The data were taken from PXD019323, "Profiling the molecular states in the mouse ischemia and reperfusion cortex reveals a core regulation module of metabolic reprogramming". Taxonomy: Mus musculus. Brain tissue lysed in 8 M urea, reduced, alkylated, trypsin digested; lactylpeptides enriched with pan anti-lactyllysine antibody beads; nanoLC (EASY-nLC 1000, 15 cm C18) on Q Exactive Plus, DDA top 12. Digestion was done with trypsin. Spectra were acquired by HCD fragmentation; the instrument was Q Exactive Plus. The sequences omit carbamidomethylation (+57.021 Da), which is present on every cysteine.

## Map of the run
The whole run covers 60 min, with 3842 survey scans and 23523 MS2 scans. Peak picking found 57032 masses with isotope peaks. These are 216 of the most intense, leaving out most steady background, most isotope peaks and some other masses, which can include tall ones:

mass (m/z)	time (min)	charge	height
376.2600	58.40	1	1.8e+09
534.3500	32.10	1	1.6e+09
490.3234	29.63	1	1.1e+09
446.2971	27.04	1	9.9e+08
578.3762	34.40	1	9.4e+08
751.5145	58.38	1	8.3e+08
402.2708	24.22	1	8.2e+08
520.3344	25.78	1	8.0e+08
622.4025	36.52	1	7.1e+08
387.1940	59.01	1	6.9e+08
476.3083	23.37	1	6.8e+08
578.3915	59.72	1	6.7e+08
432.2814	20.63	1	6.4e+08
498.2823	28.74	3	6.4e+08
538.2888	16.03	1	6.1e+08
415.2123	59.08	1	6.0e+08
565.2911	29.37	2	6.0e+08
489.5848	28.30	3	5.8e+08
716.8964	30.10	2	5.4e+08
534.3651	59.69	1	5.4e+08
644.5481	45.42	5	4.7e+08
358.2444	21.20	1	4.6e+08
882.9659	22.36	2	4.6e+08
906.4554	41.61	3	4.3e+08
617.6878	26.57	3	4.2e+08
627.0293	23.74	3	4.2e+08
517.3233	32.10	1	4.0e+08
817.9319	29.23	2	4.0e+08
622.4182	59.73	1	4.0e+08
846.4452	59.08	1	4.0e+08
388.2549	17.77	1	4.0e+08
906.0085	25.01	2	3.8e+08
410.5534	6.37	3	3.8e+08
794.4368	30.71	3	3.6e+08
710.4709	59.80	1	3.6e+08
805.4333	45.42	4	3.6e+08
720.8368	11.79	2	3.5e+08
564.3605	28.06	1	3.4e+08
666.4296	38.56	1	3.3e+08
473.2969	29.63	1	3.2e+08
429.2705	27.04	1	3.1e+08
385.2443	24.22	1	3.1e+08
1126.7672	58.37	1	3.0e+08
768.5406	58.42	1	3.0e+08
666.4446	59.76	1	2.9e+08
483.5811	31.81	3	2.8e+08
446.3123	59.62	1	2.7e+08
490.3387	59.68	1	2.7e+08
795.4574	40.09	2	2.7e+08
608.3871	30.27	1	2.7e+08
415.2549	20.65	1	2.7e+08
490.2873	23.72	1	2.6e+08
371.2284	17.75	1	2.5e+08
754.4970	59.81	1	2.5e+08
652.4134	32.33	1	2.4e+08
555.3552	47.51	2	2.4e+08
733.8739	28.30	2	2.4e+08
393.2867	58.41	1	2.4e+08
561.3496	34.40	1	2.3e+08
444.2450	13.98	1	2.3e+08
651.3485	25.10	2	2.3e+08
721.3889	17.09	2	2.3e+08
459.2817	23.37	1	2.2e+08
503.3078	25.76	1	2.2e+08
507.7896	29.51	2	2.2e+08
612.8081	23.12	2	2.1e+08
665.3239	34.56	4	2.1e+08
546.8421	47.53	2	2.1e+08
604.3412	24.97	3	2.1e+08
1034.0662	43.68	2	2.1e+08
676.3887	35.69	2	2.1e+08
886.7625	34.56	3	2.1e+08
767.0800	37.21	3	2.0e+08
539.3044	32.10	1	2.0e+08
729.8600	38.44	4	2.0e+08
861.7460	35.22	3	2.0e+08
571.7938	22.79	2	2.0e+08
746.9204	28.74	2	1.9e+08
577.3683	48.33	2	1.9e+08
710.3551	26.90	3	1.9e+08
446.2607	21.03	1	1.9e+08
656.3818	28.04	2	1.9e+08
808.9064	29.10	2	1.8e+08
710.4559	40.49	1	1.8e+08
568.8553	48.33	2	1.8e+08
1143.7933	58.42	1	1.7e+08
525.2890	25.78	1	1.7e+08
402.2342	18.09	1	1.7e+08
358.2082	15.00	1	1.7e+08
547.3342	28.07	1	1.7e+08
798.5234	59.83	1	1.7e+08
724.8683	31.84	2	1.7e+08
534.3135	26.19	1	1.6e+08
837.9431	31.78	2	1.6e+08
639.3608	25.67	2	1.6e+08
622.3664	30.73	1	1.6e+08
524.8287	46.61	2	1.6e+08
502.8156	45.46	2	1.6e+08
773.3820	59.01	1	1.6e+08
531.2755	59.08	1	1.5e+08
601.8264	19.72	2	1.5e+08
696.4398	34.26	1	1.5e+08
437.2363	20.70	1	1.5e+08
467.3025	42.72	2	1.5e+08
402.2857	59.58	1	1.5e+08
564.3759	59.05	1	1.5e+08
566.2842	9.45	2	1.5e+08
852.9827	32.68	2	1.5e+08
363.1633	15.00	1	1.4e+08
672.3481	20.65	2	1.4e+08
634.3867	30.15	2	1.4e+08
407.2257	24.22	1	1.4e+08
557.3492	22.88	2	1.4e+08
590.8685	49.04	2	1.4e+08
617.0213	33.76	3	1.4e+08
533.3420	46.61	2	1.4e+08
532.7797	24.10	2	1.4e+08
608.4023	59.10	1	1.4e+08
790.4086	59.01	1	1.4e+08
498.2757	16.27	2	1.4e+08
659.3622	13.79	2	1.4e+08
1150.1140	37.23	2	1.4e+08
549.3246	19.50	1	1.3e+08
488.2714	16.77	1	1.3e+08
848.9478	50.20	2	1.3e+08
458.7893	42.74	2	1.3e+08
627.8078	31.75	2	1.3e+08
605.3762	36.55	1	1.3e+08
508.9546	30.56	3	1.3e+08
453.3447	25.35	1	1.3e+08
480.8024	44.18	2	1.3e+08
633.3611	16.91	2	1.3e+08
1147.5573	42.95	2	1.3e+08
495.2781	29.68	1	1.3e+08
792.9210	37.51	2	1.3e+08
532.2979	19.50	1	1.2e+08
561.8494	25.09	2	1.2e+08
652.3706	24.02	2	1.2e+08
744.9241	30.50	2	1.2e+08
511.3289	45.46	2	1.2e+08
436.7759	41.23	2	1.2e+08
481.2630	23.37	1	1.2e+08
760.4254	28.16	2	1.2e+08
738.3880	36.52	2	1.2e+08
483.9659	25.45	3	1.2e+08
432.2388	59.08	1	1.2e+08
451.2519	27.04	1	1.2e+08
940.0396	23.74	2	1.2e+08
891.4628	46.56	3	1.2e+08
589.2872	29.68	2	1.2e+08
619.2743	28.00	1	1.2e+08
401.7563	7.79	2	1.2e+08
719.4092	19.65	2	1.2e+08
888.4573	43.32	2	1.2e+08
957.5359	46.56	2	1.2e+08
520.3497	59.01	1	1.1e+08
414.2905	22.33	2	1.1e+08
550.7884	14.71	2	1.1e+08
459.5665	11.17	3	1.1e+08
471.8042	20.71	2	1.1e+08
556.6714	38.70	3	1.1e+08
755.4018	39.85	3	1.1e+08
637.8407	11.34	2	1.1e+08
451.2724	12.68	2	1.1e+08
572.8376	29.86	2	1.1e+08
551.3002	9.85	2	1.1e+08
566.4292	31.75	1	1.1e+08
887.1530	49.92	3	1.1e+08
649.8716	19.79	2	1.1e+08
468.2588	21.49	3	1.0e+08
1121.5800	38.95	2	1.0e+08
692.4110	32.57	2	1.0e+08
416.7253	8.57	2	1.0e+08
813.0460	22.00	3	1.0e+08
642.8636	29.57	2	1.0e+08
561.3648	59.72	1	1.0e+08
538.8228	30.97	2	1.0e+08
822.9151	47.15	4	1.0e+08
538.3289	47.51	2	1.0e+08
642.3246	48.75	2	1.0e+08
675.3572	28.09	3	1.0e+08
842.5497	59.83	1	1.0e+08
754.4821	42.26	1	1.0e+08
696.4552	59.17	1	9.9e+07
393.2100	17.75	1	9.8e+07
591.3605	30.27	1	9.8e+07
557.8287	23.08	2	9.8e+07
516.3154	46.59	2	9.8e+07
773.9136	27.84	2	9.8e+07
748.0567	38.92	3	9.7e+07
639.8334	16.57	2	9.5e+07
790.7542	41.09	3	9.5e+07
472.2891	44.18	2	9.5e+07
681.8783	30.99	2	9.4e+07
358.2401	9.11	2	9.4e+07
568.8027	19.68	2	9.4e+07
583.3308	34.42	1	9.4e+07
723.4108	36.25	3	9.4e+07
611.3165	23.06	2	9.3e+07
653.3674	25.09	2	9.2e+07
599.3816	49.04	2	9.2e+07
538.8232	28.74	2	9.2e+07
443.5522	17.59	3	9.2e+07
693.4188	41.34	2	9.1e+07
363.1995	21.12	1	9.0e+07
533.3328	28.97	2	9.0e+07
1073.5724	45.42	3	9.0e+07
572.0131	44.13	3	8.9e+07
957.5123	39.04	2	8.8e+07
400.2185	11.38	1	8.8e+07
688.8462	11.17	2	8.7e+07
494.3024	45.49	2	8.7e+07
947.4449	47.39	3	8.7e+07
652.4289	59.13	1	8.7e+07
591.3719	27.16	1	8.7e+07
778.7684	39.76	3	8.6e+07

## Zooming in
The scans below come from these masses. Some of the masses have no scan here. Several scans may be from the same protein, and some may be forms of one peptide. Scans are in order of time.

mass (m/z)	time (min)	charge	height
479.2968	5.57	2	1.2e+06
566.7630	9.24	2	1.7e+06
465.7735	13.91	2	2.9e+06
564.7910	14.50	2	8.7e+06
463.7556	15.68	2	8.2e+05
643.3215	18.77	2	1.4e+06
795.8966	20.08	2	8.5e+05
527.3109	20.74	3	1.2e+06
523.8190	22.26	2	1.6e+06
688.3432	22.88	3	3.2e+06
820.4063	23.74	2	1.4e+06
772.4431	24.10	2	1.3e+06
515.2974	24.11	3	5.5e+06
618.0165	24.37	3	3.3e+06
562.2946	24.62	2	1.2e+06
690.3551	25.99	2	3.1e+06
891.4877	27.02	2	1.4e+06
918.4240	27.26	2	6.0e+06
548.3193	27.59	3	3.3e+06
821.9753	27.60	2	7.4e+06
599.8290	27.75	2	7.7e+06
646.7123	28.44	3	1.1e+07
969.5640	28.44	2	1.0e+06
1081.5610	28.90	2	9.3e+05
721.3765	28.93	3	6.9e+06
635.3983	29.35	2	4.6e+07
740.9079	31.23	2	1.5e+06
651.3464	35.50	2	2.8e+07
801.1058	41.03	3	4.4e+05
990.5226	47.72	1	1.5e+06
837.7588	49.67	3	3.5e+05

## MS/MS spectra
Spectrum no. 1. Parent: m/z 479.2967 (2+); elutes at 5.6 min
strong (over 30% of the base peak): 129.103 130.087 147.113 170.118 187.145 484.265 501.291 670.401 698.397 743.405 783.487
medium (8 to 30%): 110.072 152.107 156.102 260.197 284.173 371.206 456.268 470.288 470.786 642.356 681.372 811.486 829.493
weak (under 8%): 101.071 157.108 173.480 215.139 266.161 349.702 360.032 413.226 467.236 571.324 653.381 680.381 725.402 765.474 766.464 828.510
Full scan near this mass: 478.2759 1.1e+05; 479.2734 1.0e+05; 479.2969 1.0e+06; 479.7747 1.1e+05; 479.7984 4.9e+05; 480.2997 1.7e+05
Putative peptide: RQQAK(hib)LK 0.90
Source protein: Voltage-gated potassium channel subunit beta-2 (Kcnab2, P62482)
Marked peaks: 147.11 is y1, 260.20 is y2, 413.23 is b3, 484.27 is b4, 698.40 is b5, 349.70 is b5²⁺, 811.49 is b6, 129.10 is y1-H2O, 130.09 is y1-NH3, 467.24 is b4-NH3, 680.38 is b5-H2O, 681.37 is b5-NH3, 456.27 is a4, 670.40 is a5, 783.49 is a6, 470.29 is parent-H2O²⁺, 470.79 is parent-NH3²⁺, 101.07 is immonium Q

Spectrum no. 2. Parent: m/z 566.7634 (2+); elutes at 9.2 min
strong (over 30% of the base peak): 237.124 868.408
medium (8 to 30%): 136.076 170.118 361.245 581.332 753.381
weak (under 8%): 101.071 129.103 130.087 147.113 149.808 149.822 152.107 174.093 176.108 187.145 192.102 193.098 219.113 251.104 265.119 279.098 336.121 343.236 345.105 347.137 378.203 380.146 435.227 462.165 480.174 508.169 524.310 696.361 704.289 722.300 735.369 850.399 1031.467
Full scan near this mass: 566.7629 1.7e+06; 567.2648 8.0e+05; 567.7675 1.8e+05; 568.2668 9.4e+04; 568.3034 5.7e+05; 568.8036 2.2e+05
Putative peptide: TYDGDGYK(hib)K 0.90
Source protein: Diphosphoinositol polyphosphate phosphohydrolase 1 (Nudt3, Q9JI46)
Marked peaks: 147.11 is y1, 361.25 is y2, 524.31 is y3, 581.33 is y4, 696.36 is y5, 753.38 is y6, 868.41 is y7, 1031.47 is y8, 265.12 is b2, 380.15 is b3, 129.10 is y1-H2O, 130.09 is y1-NH3, 343.24 is y2-H2O, 735.37 is y6-H2O, 850.40 is y7-H2O, 237.12 is a2, 251.10 is int. YD-CO, 279.10 is int. YD, 336.12 is int. YDG, 345.11 is int. DGDG, 378.20 is int. YK(hib), 435.23 is int. GYK(hib), 136.08 is immonium Y

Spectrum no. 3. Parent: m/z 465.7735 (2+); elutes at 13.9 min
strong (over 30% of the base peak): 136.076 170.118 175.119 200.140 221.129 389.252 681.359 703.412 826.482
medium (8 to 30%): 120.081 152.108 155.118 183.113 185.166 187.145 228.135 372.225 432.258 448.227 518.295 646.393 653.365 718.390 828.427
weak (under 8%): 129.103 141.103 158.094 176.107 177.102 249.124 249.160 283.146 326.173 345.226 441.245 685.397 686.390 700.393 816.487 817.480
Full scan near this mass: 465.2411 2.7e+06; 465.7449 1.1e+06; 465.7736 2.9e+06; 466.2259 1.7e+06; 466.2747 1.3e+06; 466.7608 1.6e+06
Putative peptide: NLGK(hib)SGLR 0.90
Source protein: Voltage-gated potassium channel subunit beta-2 (Kcnab2, P62482) (or a close relative)
Marked peaks: 175.12 is y1, 345.23 is y3, 432.26 is y4, 646.39 is y5, 703.41 is y6, 228.14 is b2, 158.09 is y1-NH3, 685.40 is y6-H2O, 686.39 is y6-NH3, 200.14 is a2

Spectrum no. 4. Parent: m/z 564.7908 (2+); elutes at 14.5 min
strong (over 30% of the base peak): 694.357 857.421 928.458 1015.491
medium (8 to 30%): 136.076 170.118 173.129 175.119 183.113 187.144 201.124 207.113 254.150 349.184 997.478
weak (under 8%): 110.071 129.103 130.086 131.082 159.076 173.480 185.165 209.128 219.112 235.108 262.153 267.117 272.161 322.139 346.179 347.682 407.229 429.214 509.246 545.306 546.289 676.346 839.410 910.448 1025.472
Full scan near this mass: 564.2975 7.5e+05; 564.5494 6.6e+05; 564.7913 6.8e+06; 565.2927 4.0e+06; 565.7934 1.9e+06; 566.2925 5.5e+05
Putative peptide: ISAYMK(hib)SSR 0.90
Source protein: Glutathione S-transferase Mu 1 (Gstm1, P10649) (or a close relative)
Marked peaks: 175.12 is y1, 262.15 is y2, 349.18 is y3, 694.36 is y5, 347.68 is y5²⁺, 857.42 is y6, 429.21 is y6²⁺, 928.46 is y7, 1015.49 is y8, 201.12 is b2, 272.16 is b3, 545.31 is y4-H2O, 546.29 is y4-NH3, 676.35 is y5-H2O, 839.41 is y6-H2O, 910.45 is y7-H2O, 997.48 is y8-H2O, 183.11 is b2-H2O, 254.15 is b3-H2O, 173.13 is a2, 131.08 is int. SA-CO, 159.08 is int. SA, 207.11 is int. AY-CO, 235.11 is int. AY, 322.14 is int. SAY, 346.18 is int. MK(hib), 509.25 is int. YMK(hib), 136.08 is immonium Y

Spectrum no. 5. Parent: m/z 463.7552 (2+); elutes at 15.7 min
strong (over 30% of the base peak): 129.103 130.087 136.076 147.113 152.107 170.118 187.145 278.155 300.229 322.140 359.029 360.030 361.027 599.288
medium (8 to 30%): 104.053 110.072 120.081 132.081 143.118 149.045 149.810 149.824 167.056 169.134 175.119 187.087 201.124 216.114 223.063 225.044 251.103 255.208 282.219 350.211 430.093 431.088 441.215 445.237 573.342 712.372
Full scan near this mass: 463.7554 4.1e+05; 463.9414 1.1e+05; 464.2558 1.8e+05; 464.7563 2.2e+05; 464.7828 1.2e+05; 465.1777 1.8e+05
Putative peptide: K(hib)ISAYMK 0.90
Source protein: Glutathione S-transferase Mu 1 (Gstm1, P10649) (or a close relative)
Marked peaks: 147.11 is y1, 278.16 is y2, 441.22 is y3, 599.29 is y5, 712.37 is y6, 129.10 is y1-H2O, 130.09 is y1-NH3, 187.15 is a1, 300.23 is a2, 322.14 is int. SAY, 104.05 is immonium M, 136.08 is immonium Y

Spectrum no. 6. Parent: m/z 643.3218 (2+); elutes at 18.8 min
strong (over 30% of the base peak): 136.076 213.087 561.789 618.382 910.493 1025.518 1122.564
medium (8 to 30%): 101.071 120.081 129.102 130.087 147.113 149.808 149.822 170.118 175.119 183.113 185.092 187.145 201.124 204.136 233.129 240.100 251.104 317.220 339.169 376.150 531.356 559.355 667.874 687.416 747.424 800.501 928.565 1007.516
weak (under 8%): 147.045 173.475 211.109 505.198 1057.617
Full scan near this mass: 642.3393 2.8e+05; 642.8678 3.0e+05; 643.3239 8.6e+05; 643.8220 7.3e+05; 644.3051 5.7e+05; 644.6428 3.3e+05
Putative peptide: YPDYESK(hib)GIK 0.90
Source protein: Hypoxia up-regulated protein 1 (Hyou1, Q9JKR6)
Marked peaks: 147.11 is y1, 317.22 is y3, 531.36 is y4, 618.38 is y5, 747.42 is y6, 910.49 is y7, 1025.52 is y8, 1122.56 is y9, 561.79 is y9²⁺, 376.15 is b3, 129.10 is y1-H2O, 130.09 is y1-NH3, 1007.52 is y8-H2O, 233.13 is a2, 185.09 is int. PD-CO, 213.09 is int. PD, 505.20 is int. PDYE, 136.08 is immonium Y

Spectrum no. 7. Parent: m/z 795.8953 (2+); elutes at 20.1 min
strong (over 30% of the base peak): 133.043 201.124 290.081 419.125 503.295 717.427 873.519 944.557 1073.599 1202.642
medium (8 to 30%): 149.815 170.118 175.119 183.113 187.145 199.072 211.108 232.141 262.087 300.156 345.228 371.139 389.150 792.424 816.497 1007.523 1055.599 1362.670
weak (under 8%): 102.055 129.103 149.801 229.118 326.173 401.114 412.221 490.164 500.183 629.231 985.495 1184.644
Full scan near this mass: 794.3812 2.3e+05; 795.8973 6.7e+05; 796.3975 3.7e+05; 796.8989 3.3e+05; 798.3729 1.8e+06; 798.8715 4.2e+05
Putative peptide: EVCEEAGVK(hib)GTLGR 0.90
Source protein: Diphosphoinositol polyphosphate phosphohydrolase 1 (Nudt3, Q9JI46)
Marked peaks: 175.12 is y1, 232.14 is y2, 345.23 is y3, 503.30 is y5, 717.43 is y6, 816.50 is y7, 873.52 is y8, 944.56 is y9, 1073.60 is y10, 1202.64 is y11, 1362.67 is y12, 229.12 is b2, 389.15 is b3, 211.11 is b2-H2O, 371.14 is b3-H2O, 500.18 is b4-H2O, 629.23 is b5-H2O, 102.06 is a1, 201.12 is a2, 262.09 is int. CE-CO, 290.08 is int. CE, 401.11 is int. CEE-H2O, 419.13 is int. CEE, 490.16 is int. CEEA, 133.04 is immonium C(cam)

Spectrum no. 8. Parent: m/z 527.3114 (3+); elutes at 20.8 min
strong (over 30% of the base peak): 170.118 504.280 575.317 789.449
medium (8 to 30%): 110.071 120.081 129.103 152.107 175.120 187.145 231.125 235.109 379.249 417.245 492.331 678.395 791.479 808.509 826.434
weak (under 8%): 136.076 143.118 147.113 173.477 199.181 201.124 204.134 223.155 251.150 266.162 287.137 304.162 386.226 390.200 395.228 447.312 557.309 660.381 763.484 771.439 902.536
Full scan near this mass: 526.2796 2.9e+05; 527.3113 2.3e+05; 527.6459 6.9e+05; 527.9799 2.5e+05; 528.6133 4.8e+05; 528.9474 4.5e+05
Putative peptide: KHIIEGLK(hib)ASLER 0.90
Source protein: Voltage-gated potassium channel subunit beta-2 (Kcnab2, P62482)
Marked peaks: 175.12 is y1, 304.16 is y2, 417.25 is y3, 504.28 is y4, 575.32 is y5, 789.45 is y6, 395.23 is y6²⁺, 902.54 is y7, 266.16 is b2, 379.25 is b3, 492.33 is b4, 678.40 is b6, 791.48 is b7, 287.14 is y2-NH3, 557.31 is y5-H2O, 771.44 is y6-H2O, 386.23 is y6-H2O²⁺, 660.38 is b6-H2O, 763.48 is a7, 201.12 is int. SL, 223.16 is int. HI-CO, 251.15 is int. HI, 110.07 is immonium H

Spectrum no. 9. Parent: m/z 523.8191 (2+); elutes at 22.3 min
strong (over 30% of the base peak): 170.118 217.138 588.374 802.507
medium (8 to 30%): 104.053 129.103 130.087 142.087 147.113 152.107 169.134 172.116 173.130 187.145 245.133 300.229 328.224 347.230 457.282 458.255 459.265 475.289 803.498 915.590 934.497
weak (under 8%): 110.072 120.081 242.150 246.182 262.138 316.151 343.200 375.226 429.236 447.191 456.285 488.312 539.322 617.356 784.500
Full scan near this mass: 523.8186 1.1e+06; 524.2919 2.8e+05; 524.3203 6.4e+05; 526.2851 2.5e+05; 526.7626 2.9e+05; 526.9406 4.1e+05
Putative peptide: MLK(hib)IQTVK 0.90
Source protein: Latexin (Lxn, P70202)
Marked peaks: 147.11 is y1, 246.18 is y2, 347.23 is y3, 475.29 is y4, 588.37 is y5, 802.51 is y6, 915.59 is y7, 245.13 is b2, 459.27 is b3, 129.10 is y1-H2O, 130.09 is y1-NH3, 457.28 is y4-H2O, 784.50 is y6-H2O, 217.14 is a2, 242.15 is int. IQ, 300.23 is int. LK(hib)-CO, 328.22 is int. LK(hib), 343.20 is int. IQT, 456.29 is int. K(hib)IQ, 104.05 is immonium M

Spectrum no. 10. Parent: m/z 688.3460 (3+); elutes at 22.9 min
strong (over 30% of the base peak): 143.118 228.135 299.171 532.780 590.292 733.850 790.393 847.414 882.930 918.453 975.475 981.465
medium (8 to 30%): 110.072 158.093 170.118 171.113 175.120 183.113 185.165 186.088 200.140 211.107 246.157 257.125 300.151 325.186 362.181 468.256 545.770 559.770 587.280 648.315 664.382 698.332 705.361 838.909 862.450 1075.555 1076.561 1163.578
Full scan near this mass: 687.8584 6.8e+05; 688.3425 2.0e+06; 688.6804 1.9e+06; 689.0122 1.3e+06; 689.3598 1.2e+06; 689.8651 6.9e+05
Putative peptide: INAANIATDDERDK(hib)FAGR 0.85
Source protein: Sodium/potassium-transporting ATPase subunit beta-2 (Atp1b2, P14231)
Marked peaks: 175.12 is y1, 664.38 is y5, 468.26 is y7²⁺, 532.78 is y8²⁺, 590.29 is y9²⁺, 698.33 is y11²⁺, 733.85 is y12²⁺, 790.39 is y13²⁺, 847.41 is y14²⁺, 882.93 is y15²⁺, 918.45 is y16²⁺, 975.48 is y17²⁺, 228.14 is b2, 299.17 is b3, 158.09 is y1-NH3, 838.91 is y14-NH3²⁺, 211.11 is b2-NH3, 981.47 is b10-H2O, 200.14 is a2, 186.09 is int. NA, 257.13 is int. NAA

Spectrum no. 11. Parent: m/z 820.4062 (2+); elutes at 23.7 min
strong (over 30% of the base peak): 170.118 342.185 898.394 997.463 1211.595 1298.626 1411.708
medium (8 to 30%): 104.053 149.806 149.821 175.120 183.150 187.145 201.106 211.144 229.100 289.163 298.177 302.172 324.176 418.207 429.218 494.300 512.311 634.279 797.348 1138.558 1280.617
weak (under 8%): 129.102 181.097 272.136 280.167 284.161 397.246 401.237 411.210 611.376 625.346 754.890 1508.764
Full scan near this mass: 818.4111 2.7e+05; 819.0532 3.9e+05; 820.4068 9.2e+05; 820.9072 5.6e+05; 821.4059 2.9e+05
Putative peptide: MPLSK(hib)VTYSEENR 0.90
Source protein: Urea transporter 1 (Slc14a1, Q8VHL0)
Marked peaks: 175.12 is y1, 289.16 is y2, 418.21 is y3, 634.28 is y5, 797.35 is y6, 898.39 is y7, 997.46 is y8, 1211.60 is y9, 1298.63 is y10, 1411.71 is y11, 1508.76 is y12, 754.89 is y12²⁺, 229.10 is b2, 342.19 is b3, 429.22 is b4, 272.14 is y2-NH3, 1280.62 is y10-H2O, 324.18 is b3-H2O, 411.21 is b4-H2O, 625.35 is b5-H2O, 201.11 is a2, 183.15 is int. PL-CO, 211.14 is int. PL, 280.17 is int. PLS-H2O, 284.16 is int. SK(hib)-H2O, 298.18 is int. PLS, 302.17 is int. SK(hib), 512.31 is int. PLSK(hib), 611.38 is int. PLSK(hib)V, 104.05 is immonium M

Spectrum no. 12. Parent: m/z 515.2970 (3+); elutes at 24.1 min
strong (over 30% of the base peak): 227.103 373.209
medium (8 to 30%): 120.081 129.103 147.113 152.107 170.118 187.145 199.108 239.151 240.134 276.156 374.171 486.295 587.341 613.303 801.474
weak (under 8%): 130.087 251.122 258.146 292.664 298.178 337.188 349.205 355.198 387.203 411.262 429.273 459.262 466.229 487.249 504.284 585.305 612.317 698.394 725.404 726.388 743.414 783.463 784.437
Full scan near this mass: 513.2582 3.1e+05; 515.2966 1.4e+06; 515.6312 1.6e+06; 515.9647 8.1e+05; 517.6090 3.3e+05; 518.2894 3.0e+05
Putative peptide: QKPEFLK(hib)TIPEK 0.90
Source protein: Glutathione S-transferase Mu 1 (Gstm1, P10649)
Marked peaks: 147.11 is y1, 276.16 is y2, 373.21 is y3, 486.30 is y4, 587.34 is y5, 801.47 is y6, 743.41 is b6, 129.10 is y1-H2O, 130.09 is y1-NH3, 258.15 is y2-H2O, 355.20 is y3-H2O, 783.46 is y6-H2O, 239.15 is b2-H2O, 240.13 is b2-NH3, 337.19 is b3-NH3, 466.23 is b4-NH3, 612.32 is b5-H2O, 613.30 is b5-NH3, 725.40 is b6-H2O, 726.39 is b6-NH3, 199.11 is int. PE-CO, 227.10 is int. PE, 374.17 is int. PEF, 411.26 is int. LK(hib)T-H2O, 429.27 is int. LK(hib)T, 120.08 is immonium F

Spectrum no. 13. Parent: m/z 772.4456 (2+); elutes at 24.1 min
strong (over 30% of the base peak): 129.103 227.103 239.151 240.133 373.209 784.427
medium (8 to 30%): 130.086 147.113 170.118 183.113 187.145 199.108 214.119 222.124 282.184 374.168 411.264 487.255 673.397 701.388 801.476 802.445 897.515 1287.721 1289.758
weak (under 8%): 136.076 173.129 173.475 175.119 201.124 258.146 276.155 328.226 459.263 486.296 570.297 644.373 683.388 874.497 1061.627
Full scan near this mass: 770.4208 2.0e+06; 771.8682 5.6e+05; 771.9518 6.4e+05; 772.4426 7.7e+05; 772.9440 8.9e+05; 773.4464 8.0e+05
The same neutral mass as scan 12, in a different charge state and at about the same time. The peaks in common include that scan's y1, y2, y3, y4 and y6.
Putative peptide: QKPEFLK(hib)TIPEK 0.90
Source protein: Glutathione S-transferase Mu 1 (Gstm1, P10649)
Marked peaks: 147.11 is y1, 276.16 is y2, 373.21 is y3, 486.30 is y4, 801.48 is y6, 1061.63 is y8, 1287.72 is y10, 644.37 is y10²⁺, 129.10 is y1-H2O, 130.09 is y1-NH3, 258.15 is y2-H2O, 239.15 is b2-H2O, 240.13 is b2-NH3, 199.11 is int. PE-CO, 227.10 is int. PE, 328.23 is int. LK(hib), 487.26 is int. PEFL, 701.39 is int. PEFLK(hib)

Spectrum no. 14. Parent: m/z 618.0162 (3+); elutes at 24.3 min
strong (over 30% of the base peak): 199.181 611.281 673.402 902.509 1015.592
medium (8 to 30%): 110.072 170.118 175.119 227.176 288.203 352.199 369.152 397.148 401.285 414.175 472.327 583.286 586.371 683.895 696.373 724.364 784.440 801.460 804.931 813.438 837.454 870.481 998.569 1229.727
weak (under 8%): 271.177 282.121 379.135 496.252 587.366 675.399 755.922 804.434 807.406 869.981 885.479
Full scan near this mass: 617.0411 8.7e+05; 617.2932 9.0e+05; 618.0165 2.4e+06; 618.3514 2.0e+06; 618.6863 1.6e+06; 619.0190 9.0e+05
Putative peptide: LIDGSHK(hib)ITQSNAILR 0.90
Source protein: Glutathione S-transferase Mu 1 (Gstm1, P10649) (or a close relative)
Marked peaks: 175.12 is y1, 288.20 is y2, 401.29 is y3, 472.33 is y4, 586.37 is y5, 673.40 is y6, 801.46 is y7, 902.51 is y8, 1015.59 is y9, 1229.73 is y10, 683.90 is y11²⁺, 755.92 is y13²⁺, 813.44 is y14²⁺, 869.98 is y15²⁺, 227.18 is b2, 837.45 is b7, 271.18 is y2-NH3, 784.44 is y7-NH3, 885.48 is y8-NH3, 998.57 is y9-NH3, 804.43 is y14-H2O²⁺, 804.93 is y14-NH3²⁺, 199.18 is a2, 282.12 is int. GSH, 352.20 is int. HK(hib), 397.15 is int. DGSH, 496.25 is int. GSHK(hib), 110.07 is immonium H, 870.48 is y15²⁺ 13C

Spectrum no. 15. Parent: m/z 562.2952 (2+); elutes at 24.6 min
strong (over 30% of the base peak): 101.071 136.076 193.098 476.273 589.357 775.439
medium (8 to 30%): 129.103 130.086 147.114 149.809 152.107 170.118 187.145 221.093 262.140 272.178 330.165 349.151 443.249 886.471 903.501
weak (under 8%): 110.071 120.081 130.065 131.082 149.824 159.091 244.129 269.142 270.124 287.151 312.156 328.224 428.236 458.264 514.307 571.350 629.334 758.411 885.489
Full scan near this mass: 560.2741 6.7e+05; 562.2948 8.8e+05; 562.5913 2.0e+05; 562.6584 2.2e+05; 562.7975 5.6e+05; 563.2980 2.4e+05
Putative peptide: GYQWLK(hib)DK 0.90
Source protein: Voltage-gated potassium channel subunit beta-2 (Kcnab2, P62482)
Marked peaks: 147.11 is y1, 262.14 is y2, 476.27 is y3, 589.36 is y4, 775.44 is y5, 903.50 is y6, 221.09 is b2, 349.15 is b3, 129.10 is y1-H2O, 130.09 is y1-NH3, 244.13 is y2-H2O, 458.26 is y3-H2O, 571.35 is y4-H2O, 758.41 is y5-NH3, 885.49 is y6-H2O, 886.47 is y6-NH3, 443.25 is y6-H2O²⁺, 193.10 is a2, 328.22 is int. LK(hib), 330.17 is int. K(hib)D, 514.31 is int. WLK(hib), 629.33 is int. WLK(hib)D, 101.07 is immonium Q, 136.08 is immonium Y, 159.09 is immonium W

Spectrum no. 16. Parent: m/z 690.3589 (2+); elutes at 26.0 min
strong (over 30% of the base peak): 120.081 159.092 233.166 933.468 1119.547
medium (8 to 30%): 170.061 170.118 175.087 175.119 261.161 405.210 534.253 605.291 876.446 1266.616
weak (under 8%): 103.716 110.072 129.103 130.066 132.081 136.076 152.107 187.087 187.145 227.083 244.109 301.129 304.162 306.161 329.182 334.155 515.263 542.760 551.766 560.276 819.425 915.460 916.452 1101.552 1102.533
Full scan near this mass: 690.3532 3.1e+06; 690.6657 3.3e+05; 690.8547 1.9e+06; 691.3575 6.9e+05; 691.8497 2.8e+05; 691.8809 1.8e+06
Putative peptide: IFWGGK(hib)AETER 0.90
Source protein: Voltage-gated potassium channel subunit beta-2 (Kcnab2, P62482)
Marked peaks: 175.12 is y1, 304.16 is y2, 405.21 is y3, 534.25 is y4, 605.29 is y5, 819.43 is y6, 876.45 is y7, 933.47 is y8, 1119.55 is y9, 560.28 is y9²⁺, 1266.62 is y10, 261.16 is b2, 915.46 is y8-H2O, 551.77 is y9-NH3²⁺, 233.17 is a2, 244.11 is int. WG, 301.13 is int. WGG, 306.16 is int. FW-CO, 329.18 is int. GGK(hib), 334.16 is int. FW, 515.26 is int. WGGK(hib), 120.08 is immonium F, 159.09 is immonium W

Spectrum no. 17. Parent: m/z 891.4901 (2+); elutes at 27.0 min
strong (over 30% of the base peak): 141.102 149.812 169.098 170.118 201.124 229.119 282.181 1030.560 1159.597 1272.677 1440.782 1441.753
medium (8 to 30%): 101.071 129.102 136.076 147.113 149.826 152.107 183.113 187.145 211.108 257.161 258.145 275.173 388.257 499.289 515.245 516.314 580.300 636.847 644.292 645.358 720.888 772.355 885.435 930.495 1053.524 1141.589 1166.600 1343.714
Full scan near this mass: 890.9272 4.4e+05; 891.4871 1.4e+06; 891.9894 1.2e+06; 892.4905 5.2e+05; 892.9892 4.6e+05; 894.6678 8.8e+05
Putative peptide: EVLPALEGNK(hib)EQIQK 0.85
Source protein: Prefoldin subunit 2 (Pfdn2, O70591)
Marked peaks: 147.11 is y1, 275.17 is y2, 388.26 is y3, 516.31 is y4, 645.36 is y5, 1030.56 is y8, 1159.60 is y9, 580.30 is y9²⁺, 1272.68 is y10, 636.85 is y10²⁺, 1343.71 is y11, 1440.78 is y12, 720.89 is y12²⁺, 229.12 is b2, 129.10 is y1-H2O, 257.16 is y2-H2O, 258.15 is y2-NH3, 499.29 is y4-NH3, 1141.59 is y9-H2O, 211.11 is b2-H2O, 201.12 is a2, 141.10 is int. PA-CO, 169.10 is int. PA, 282.18 is int. LPA, 515.25 is int. EGNK(hib), 101.07 is immonium Q

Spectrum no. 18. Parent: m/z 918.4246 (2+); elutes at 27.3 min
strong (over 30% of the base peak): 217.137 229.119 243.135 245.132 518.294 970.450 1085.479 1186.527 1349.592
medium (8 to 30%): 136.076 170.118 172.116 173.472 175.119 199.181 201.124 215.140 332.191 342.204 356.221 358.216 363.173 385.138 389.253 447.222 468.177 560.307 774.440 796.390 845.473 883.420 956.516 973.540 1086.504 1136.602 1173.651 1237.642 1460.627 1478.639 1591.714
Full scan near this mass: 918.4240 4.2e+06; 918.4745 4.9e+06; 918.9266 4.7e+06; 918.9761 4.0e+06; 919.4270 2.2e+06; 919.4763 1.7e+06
Putative peptide: MLLEYTDSSYDEK(hib)R 0.90
Source protein: Glutathione S-transferase Mu 1 (Gstm1, P10649)
Marked peaks: 175.12 is y1, 389.25 is y2, 518.29 is y3, 796.39 is y5, 883.42 is y6, 970.45 is y7, 1085.48 is y8, 1186.53 is y9, 1349.59 is y10, 1478.64 is y11, 1591.71 is y12, 245.13 is b2, 358.22 is b3, 1460.63 is y11-H2O, 217.14 is a2, 215.14 is int. LE-CO, 243.14 is int. LE, 356.22 is int. LLE, 136.08 is immonium Y

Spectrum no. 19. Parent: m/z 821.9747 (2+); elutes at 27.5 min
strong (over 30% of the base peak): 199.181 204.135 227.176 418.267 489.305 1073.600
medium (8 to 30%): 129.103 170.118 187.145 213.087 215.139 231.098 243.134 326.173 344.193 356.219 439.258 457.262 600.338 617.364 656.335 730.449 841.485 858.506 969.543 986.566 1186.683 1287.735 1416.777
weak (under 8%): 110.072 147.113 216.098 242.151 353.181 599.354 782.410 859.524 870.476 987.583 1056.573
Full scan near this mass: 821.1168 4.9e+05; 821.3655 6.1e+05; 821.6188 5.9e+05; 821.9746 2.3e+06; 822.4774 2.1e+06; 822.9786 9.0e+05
Putative peptide: IIETLSQQLQAK(hib)GK 0.90
Source protein: Prefoldin subunit 2 (Pfdn2, O70591)
Marked peaks: 147.11 is y1, 204.14 is y2, 418.27 is y3, 489.31 is y4, 617.36 is y5, 730.45 is y6, 858.51 is y7, 986.57 is y8, 1073.60 is y9, 1186.68 is y10, 1287.74 is y11, 1416.78 is y12, 227.18 is b2, 356.22 is b3, 457.26 is b4, 129.10 is y1-H2O, 600.34 is y5-NH3, 841.49 is y7-NH3, 969.54 is y8-NH3, 1056.57 is y9-NH3, 439.26 is b4-H2O, 199.18 is a2, 187.15 is int. TL-CO, 213.09 is int. ET-H2O, 215.14 is int. TL, 216.10 is int. SQ, 231.10 is int. ET, 242.15 is int. QL, 243.13 is int. IE

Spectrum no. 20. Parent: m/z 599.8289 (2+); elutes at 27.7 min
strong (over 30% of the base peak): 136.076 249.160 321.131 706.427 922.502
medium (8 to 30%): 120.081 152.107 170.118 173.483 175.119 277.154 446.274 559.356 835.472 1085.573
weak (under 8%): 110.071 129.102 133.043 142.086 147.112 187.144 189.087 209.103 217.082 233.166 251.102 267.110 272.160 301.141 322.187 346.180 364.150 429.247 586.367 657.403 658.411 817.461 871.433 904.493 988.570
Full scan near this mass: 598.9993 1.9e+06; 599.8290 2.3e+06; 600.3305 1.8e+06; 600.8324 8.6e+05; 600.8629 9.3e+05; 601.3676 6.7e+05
Putative peptide: LYSEFLGK(hib)R 0.90
Source protein: Glutathione S-transferase Mu 1 (Gstm1, P10649) (or a close relative)
Marked peaks: 175.12 is y1, 446.27 is y3, 559.36 is y4, 706.43 is y5, 835.47 is y6, 922.50 is y7, 1085.57 is y8, 277.15 is b2, 429.25 is y3-NH3, 817.46 is y6-H2O, 904.49 is y7-H2O, 346.18 is b3-H2O, 249.16 is a2, 189.09 is int. SE-CO, 217.08 is int. SE, 251.10 is int. YS, 272.16 is int. GK(hib), 364.15 is int. SEF, 120.08 is immonium F, 136.08 is immonium Y

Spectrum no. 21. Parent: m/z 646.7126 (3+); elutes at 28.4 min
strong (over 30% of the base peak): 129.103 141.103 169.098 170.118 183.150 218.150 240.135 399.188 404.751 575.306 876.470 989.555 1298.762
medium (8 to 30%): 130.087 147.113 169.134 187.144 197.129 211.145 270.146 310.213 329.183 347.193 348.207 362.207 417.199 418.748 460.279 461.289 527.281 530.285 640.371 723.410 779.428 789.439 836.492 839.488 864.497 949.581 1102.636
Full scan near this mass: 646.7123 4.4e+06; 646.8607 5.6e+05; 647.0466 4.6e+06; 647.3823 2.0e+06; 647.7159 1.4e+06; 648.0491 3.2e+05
Putative peptide: LPATEKPVLLSK(hib)DIEAK 0.90
Source protein: Hypoxia up-regulated protein 1 (Hyou1, Q9JKR6)
Marked peaks: 147.11 is y1, 218.15 is y2, 347.19 is y3, 460.28 is y4, 575.31 is y5, 789.44 is y6, 876.47 is y7, 989.56 is y8, 1102.64 is y9, 1298.76 is y11, 864.50 is y15²⁺, 211.15 is b2, 640.37 is b6, 836.49 is b8, 418.75 is b8²⁺, 949.58 is b9, 129.10 is y1-H2O, 130.09 is y1-NH3, 329.18 is y3-H2O, 183.15 is a2, 141.10 is int. PA-CO, 169.10 is int. PA, 169.13 is int. PV-CO, 197.13 is int. PV, 270.15 is int. PAT, 310.21 is int. PVL, 399.19 is int. PATE, 417.20 is int. SK(hib)D, 527.28 is int. PATEK, 530.29 is int. LSK(hib)D

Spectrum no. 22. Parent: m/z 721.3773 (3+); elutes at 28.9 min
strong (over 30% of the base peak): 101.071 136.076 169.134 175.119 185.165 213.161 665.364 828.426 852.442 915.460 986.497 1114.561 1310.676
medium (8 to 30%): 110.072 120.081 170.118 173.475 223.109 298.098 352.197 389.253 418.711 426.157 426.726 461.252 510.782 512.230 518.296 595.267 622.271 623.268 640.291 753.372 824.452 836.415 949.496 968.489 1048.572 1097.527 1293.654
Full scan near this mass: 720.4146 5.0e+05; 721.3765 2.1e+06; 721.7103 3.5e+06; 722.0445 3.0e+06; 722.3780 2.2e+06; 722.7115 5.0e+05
Putative peptide: VLQCHK(hib)PVQASYFETLR 0.90
Source protein: Diphosphoinositol polyphosphate phosphohydrolase 1 (Nudt3, Q9JI46)
Marked peaks: 175.12 is y1, 389.25 is y3, 518.30 is y4, 665.36 is y5, 828.43 is y6, 915.46 is y7, 986.50 is y8, 1114.56 is y9, 1310.68 is y11, 213.16 is b2, 852.44 is b6, 426.73 is b6²⁺, 949.50 is b7, 1048.57 is b8, 968.49 is y8-H2O, 1097.53 is y9-NH3, 1293.65 is y11-NH3, 185.17 is a2, 824.45 is a6, 298.10 is int. CH, 352.20 is int. HK(hib), 426.16 is int. QCH, 512.23 is int. CHK(hib), 640.29 is int. QCHK(hib), 101.07 is immonium Q, 110.07 is immonium H, 120.08 is immonium F, 136.08 is immonium Y

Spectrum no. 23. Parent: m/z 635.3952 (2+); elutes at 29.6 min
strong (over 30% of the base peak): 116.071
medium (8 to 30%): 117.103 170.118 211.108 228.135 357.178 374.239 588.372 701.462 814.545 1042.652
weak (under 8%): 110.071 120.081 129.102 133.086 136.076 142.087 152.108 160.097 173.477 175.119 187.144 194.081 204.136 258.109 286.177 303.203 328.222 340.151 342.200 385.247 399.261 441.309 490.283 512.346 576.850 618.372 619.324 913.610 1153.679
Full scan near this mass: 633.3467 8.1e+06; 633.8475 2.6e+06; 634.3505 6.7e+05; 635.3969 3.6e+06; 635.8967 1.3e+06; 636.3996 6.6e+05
Putative peptide: VQEVLLK(hib)AVGK 0.90
Source protein: Hypoxia up-regulated protein 1 (Hyou1, Q9JKR6)
Marked peaks: 204.14 is y2, 303.20 is y3, 374.24 is y4, 588.37 is y5, 701.46 is y6, 814.55 is y7, 913.61 is y8, 1042.65 is y9, 228.14 is b2, 357.18 is b3, 129.10 is y1-H2O, 286.18 is y3-NH3, 399.26 is y7-NH3²⁺, 1153.68 is y10-NH3, 576.85 is y10-H2O²⁺, 211.11 is b2-NH3, 340.15 is b3-NH3, 385.25 is int. K(hib)AV, 441.31 is int. LLK(hib), 512.35 is int. LLK(hib)A

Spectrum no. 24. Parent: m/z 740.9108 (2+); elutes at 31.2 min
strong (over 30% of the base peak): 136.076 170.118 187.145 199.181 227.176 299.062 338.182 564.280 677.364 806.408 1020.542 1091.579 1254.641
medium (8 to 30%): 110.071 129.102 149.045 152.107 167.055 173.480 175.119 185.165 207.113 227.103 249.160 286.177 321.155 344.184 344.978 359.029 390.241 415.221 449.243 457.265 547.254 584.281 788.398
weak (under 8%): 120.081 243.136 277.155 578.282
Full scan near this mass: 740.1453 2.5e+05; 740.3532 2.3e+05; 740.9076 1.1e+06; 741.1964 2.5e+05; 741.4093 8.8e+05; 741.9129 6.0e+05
Putative peptide: LLYAK(hib)EIPEYR 0.90
Source protein: Plexin-D1 (Plxnd1, Q3UH93)
Marked peaks: 175.12 is y1, 338.18 is y2, 564.28 is y4, 677.36 is y5, 806.41 is y6, 1020.54 is y7, 1091.58 is y8, 1254.64 is y9, 227.18 is b2, 390.24 is b3, 321.16 is y2-NH3, 547.25 is y4-NH3, 788.40 is y6-H2O, 199.18 is a2, 227.10 is int. PE, 243.14 is int. EI, 249.16 is int. LY-CO, 277.16 is int. LY, 286.18 is int. AK(hib), 344.18 is int. K(hib)E, 415.22 is int. AK(hib)E, 449.24 is int. YAK(hib), 457.27 is int. K(hib)EI, 578.28 is int. YAK(hib)E, 136.08 is immonium Y

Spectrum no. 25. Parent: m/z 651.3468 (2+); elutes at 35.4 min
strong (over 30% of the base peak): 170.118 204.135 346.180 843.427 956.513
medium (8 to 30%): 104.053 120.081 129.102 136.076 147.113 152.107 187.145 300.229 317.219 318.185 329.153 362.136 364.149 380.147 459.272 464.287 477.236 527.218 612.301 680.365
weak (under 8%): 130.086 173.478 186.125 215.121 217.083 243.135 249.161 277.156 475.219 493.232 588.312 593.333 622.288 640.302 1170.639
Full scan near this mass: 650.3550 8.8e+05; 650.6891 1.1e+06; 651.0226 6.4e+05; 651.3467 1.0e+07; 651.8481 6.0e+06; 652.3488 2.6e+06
Putative peptide: MK(hib)LYSEFLGK 0.90
Source protein: Glutathione S-transferase Mu 1 (Gstm1, P10649) (or a close relative)
Marked peaks: 147.11 is y1, 204.14 is y2, 317.22 is y3, 464.29 is y4, 593.33 is y5, 680.37 is y6, 843.43 is y7, 956.51 is y8, 1170.64 is y9, 346.18 is b2, 459.27 is b3, 129.10 is y1-H2O, 130.09 is y1-NH3, 186.13 is y2-H2O, 329.15 is b2-NH3, 318.19 is a2, 217.08 is int. SE, 249.16 is int. LY-CO, 277.16 is int. LY, 362.14 is int. YSE-H2O, 364.15 is int. SEF, 380.15 is int. YSE, 477.24 is int. SEFL, 493.23 is int. LYSE, 527.22 is int. YSEF, 104.05 is immonium M, 120.08 is immonium F, 136.08 is immonium Y

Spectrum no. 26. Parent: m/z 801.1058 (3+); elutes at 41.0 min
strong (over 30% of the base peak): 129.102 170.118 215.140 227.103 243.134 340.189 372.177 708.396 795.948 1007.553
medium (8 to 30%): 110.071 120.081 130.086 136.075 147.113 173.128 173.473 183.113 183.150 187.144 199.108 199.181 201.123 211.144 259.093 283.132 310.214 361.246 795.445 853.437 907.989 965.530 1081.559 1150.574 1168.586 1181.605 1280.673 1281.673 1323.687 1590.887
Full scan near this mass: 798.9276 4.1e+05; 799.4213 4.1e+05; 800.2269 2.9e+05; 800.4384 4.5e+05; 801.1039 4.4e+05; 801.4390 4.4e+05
Putative peptide: LSSSIVHEIDSILGNKPYSK(hib)K 0.90
Source protein: Voltage-gated potassium channel subunit beta-2 (Kcnab2, P62482)
Marked peaks: 147.11 is y1, 361.25 is y2, 708.40 is y5, 1007.55 is y8, 907.99 is y15²⁺, 201.12 is b2, 853.44 is b8, 1081.56 is b10, 1168.59 is b11, 1281.67 is b12, 129.10 is y1-H2O, 130.09 is y1-NH3, 183.11 is b2-H2O, 1150.57 is b11-H2O, 173.13 is a2, 110.07 is immonium H, 136.08 is immonium Y

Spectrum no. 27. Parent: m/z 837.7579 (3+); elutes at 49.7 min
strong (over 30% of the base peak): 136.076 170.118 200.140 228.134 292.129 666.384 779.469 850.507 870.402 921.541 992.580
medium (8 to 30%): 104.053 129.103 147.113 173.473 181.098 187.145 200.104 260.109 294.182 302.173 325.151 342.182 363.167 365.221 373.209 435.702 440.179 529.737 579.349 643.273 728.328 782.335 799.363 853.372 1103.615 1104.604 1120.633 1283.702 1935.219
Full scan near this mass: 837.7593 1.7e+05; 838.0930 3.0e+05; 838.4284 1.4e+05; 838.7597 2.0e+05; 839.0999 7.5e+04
Putative peptide: NINADEAAAMGAVYQAAALSK(hib)AFK 0.90
Source protein: Hypoxia up-regulated protein 1 (Hyou1, Q9JKR6)
Marked peaks: 147.11 is y1, 294.18 is y2, 365.22 is y3, 579.35 is y4, 666.38 is y5, 779.47 is y6, 850.51 is y7, 921.54 is y8, 992.58 is y9, 1120.63 is y10, 1283.70 is y11, 228.13 is b2, 342.18 is b3, 728.33 is b7, 799.36 is b8, 870.40 is b9, 129.10 is y1-H2O, 1103.62 is y10-NH3, 325.15 is b3-NH3, 782.34 is b8-NH3, 853.37 is b9-NH3, 200.14 is a2, 200.10 is int. QA, 260.11 is int. AMG, 292.13 is int. YQ, 302.17 is int. SK(hib), 363.17 is int. YQA, 373.21 is int. SK(hib)A, 104.05 is immonium M, 136.08 is immonium Y

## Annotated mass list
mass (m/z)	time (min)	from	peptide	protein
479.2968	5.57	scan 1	RQQAK(hib)LK	Kcnab2
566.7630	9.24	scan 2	TYDGDGYK(hib)K	Nudt3
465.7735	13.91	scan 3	NLGK(hib)SGLR	Kcnab2 (or a close relative)
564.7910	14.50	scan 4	ISAYMK(hib)SSR	Gstm1 (or a close relative)
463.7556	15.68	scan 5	K(hib)ISAYMK	Gstm1 (or a close relative)
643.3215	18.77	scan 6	YPDYESK(hib)GIK	Hyou1
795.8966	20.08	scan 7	EVCEEAGVK(hib)GTLGR	Nudt3
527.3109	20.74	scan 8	KHIIEGLK(hib)ASLER	Kcnab2
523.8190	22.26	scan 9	MLK(hib)IQTVK	Lxn
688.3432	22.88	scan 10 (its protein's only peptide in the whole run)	INAANIATDDERDK(hib)FAGR	Atp1b2 (rests on one peptide)
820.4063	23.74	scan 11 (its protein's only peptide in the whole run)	MPLSK(hib)VTYSEENR	Slc14a1 (rests on one peptide)
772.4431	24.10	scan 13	QKPEFLK(hib)TIPEK	Gstm1
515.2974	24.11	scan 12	QKPEFLK(hib)TIPEK	Gstm1
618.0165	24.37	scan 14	LIDGSHK(hib)ITQSNAILR	Gstm1 (or a close relative)
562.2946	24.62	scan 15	GYQWLK(hib)DK	Kcnab2
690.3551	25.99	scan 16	IFWGGK(hib)AETER	Kcnab2
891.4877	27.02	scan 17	EVLPALEGNK(hib)EQIQK	Pfdn2
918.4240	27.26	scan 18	MLLEYTDSSYDEK(hib)R	Gstm1
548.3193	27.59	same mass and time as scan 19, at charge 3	IIETLSQQLQAK(hib)GK	Pfdn2
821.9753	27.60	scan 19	IIETLSQQLQAK(hib)GK	Pfdn2
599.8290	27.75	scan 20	LYSEFLGK(hib)R	Gstm1 (or a close relative)
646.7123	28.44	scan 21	LPATEKPVLLSK(hib)DIEAK	Hyou1
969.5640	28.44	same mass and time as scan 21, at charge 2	LPATEKPVLLSK(hib)DIEAK	Hyou1
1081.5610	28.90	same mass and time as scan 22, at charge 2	VLQCHK(hib)PVQASYFETLR	Nudt3
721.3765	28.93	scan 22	VLQCHK(hib)PVQASYFETLR	Nudt3
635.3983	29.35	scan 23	VQEVLLK(hib)AVGK	Hyou1
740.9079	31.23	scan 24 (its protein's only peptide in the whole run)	LLYAK(hib)EIPEYR	Plxnd1 (rests on one peptide)
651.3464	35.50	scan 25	MK(hib)LYSEFLGK	Gstm1 (or a close relative)
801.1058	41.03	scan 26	LSSSIVHEIDSILGNKPYSK(hib)K	Kcnab2
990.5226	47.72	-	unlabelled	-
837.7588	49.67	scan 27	NINADEAAAMGAVYQAAALSK(hib)AFK	Hyou1

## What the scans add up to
- Scans 1, 3, 8, 15, 16 and 26: 6 peptides of Voltage-gated potassium channel subunit beta-2 (Kcnab2, P62482). These scans cover residues 41-48, 119-129, 134-146, 269-276, 284-290 and 343-363 of its 367 residues. 1 of the peptides could also come from a close relative.
- Scans 2, 7 and 22: 3 peptides of Diphosphoinositol polyphosphate phosphohydrolase 1 (Nudt3, Q9JI46). These scans cover residues 11-19, 66-79 and 128-144 of its 168 residues.
- Scans 4, 5, 12, 13, 14, 18, 20 and 25: 7 peptides of Glutathione S-transferase Mu 1 (Gstm1, P10649). These scans cover residues 19-32, 63-78, 123-145 and 193-202 of its 218 residues. 5 of the peptides could also come from a close relative.
- Scans 6, 21, 23 and 27: 4 peptides of Hypoxia up-regulated protein 1 (Hyou1, Q9JKR6). These scans cover residues 392-402, 408-431, 531-540 and 878-894 of its 999 residues.
- Scans 17 and 19: 2 peptides of Prefoldin subunit 2 (Pfdn2, O70591). These scans cover residues 85-113 of its 154 residues.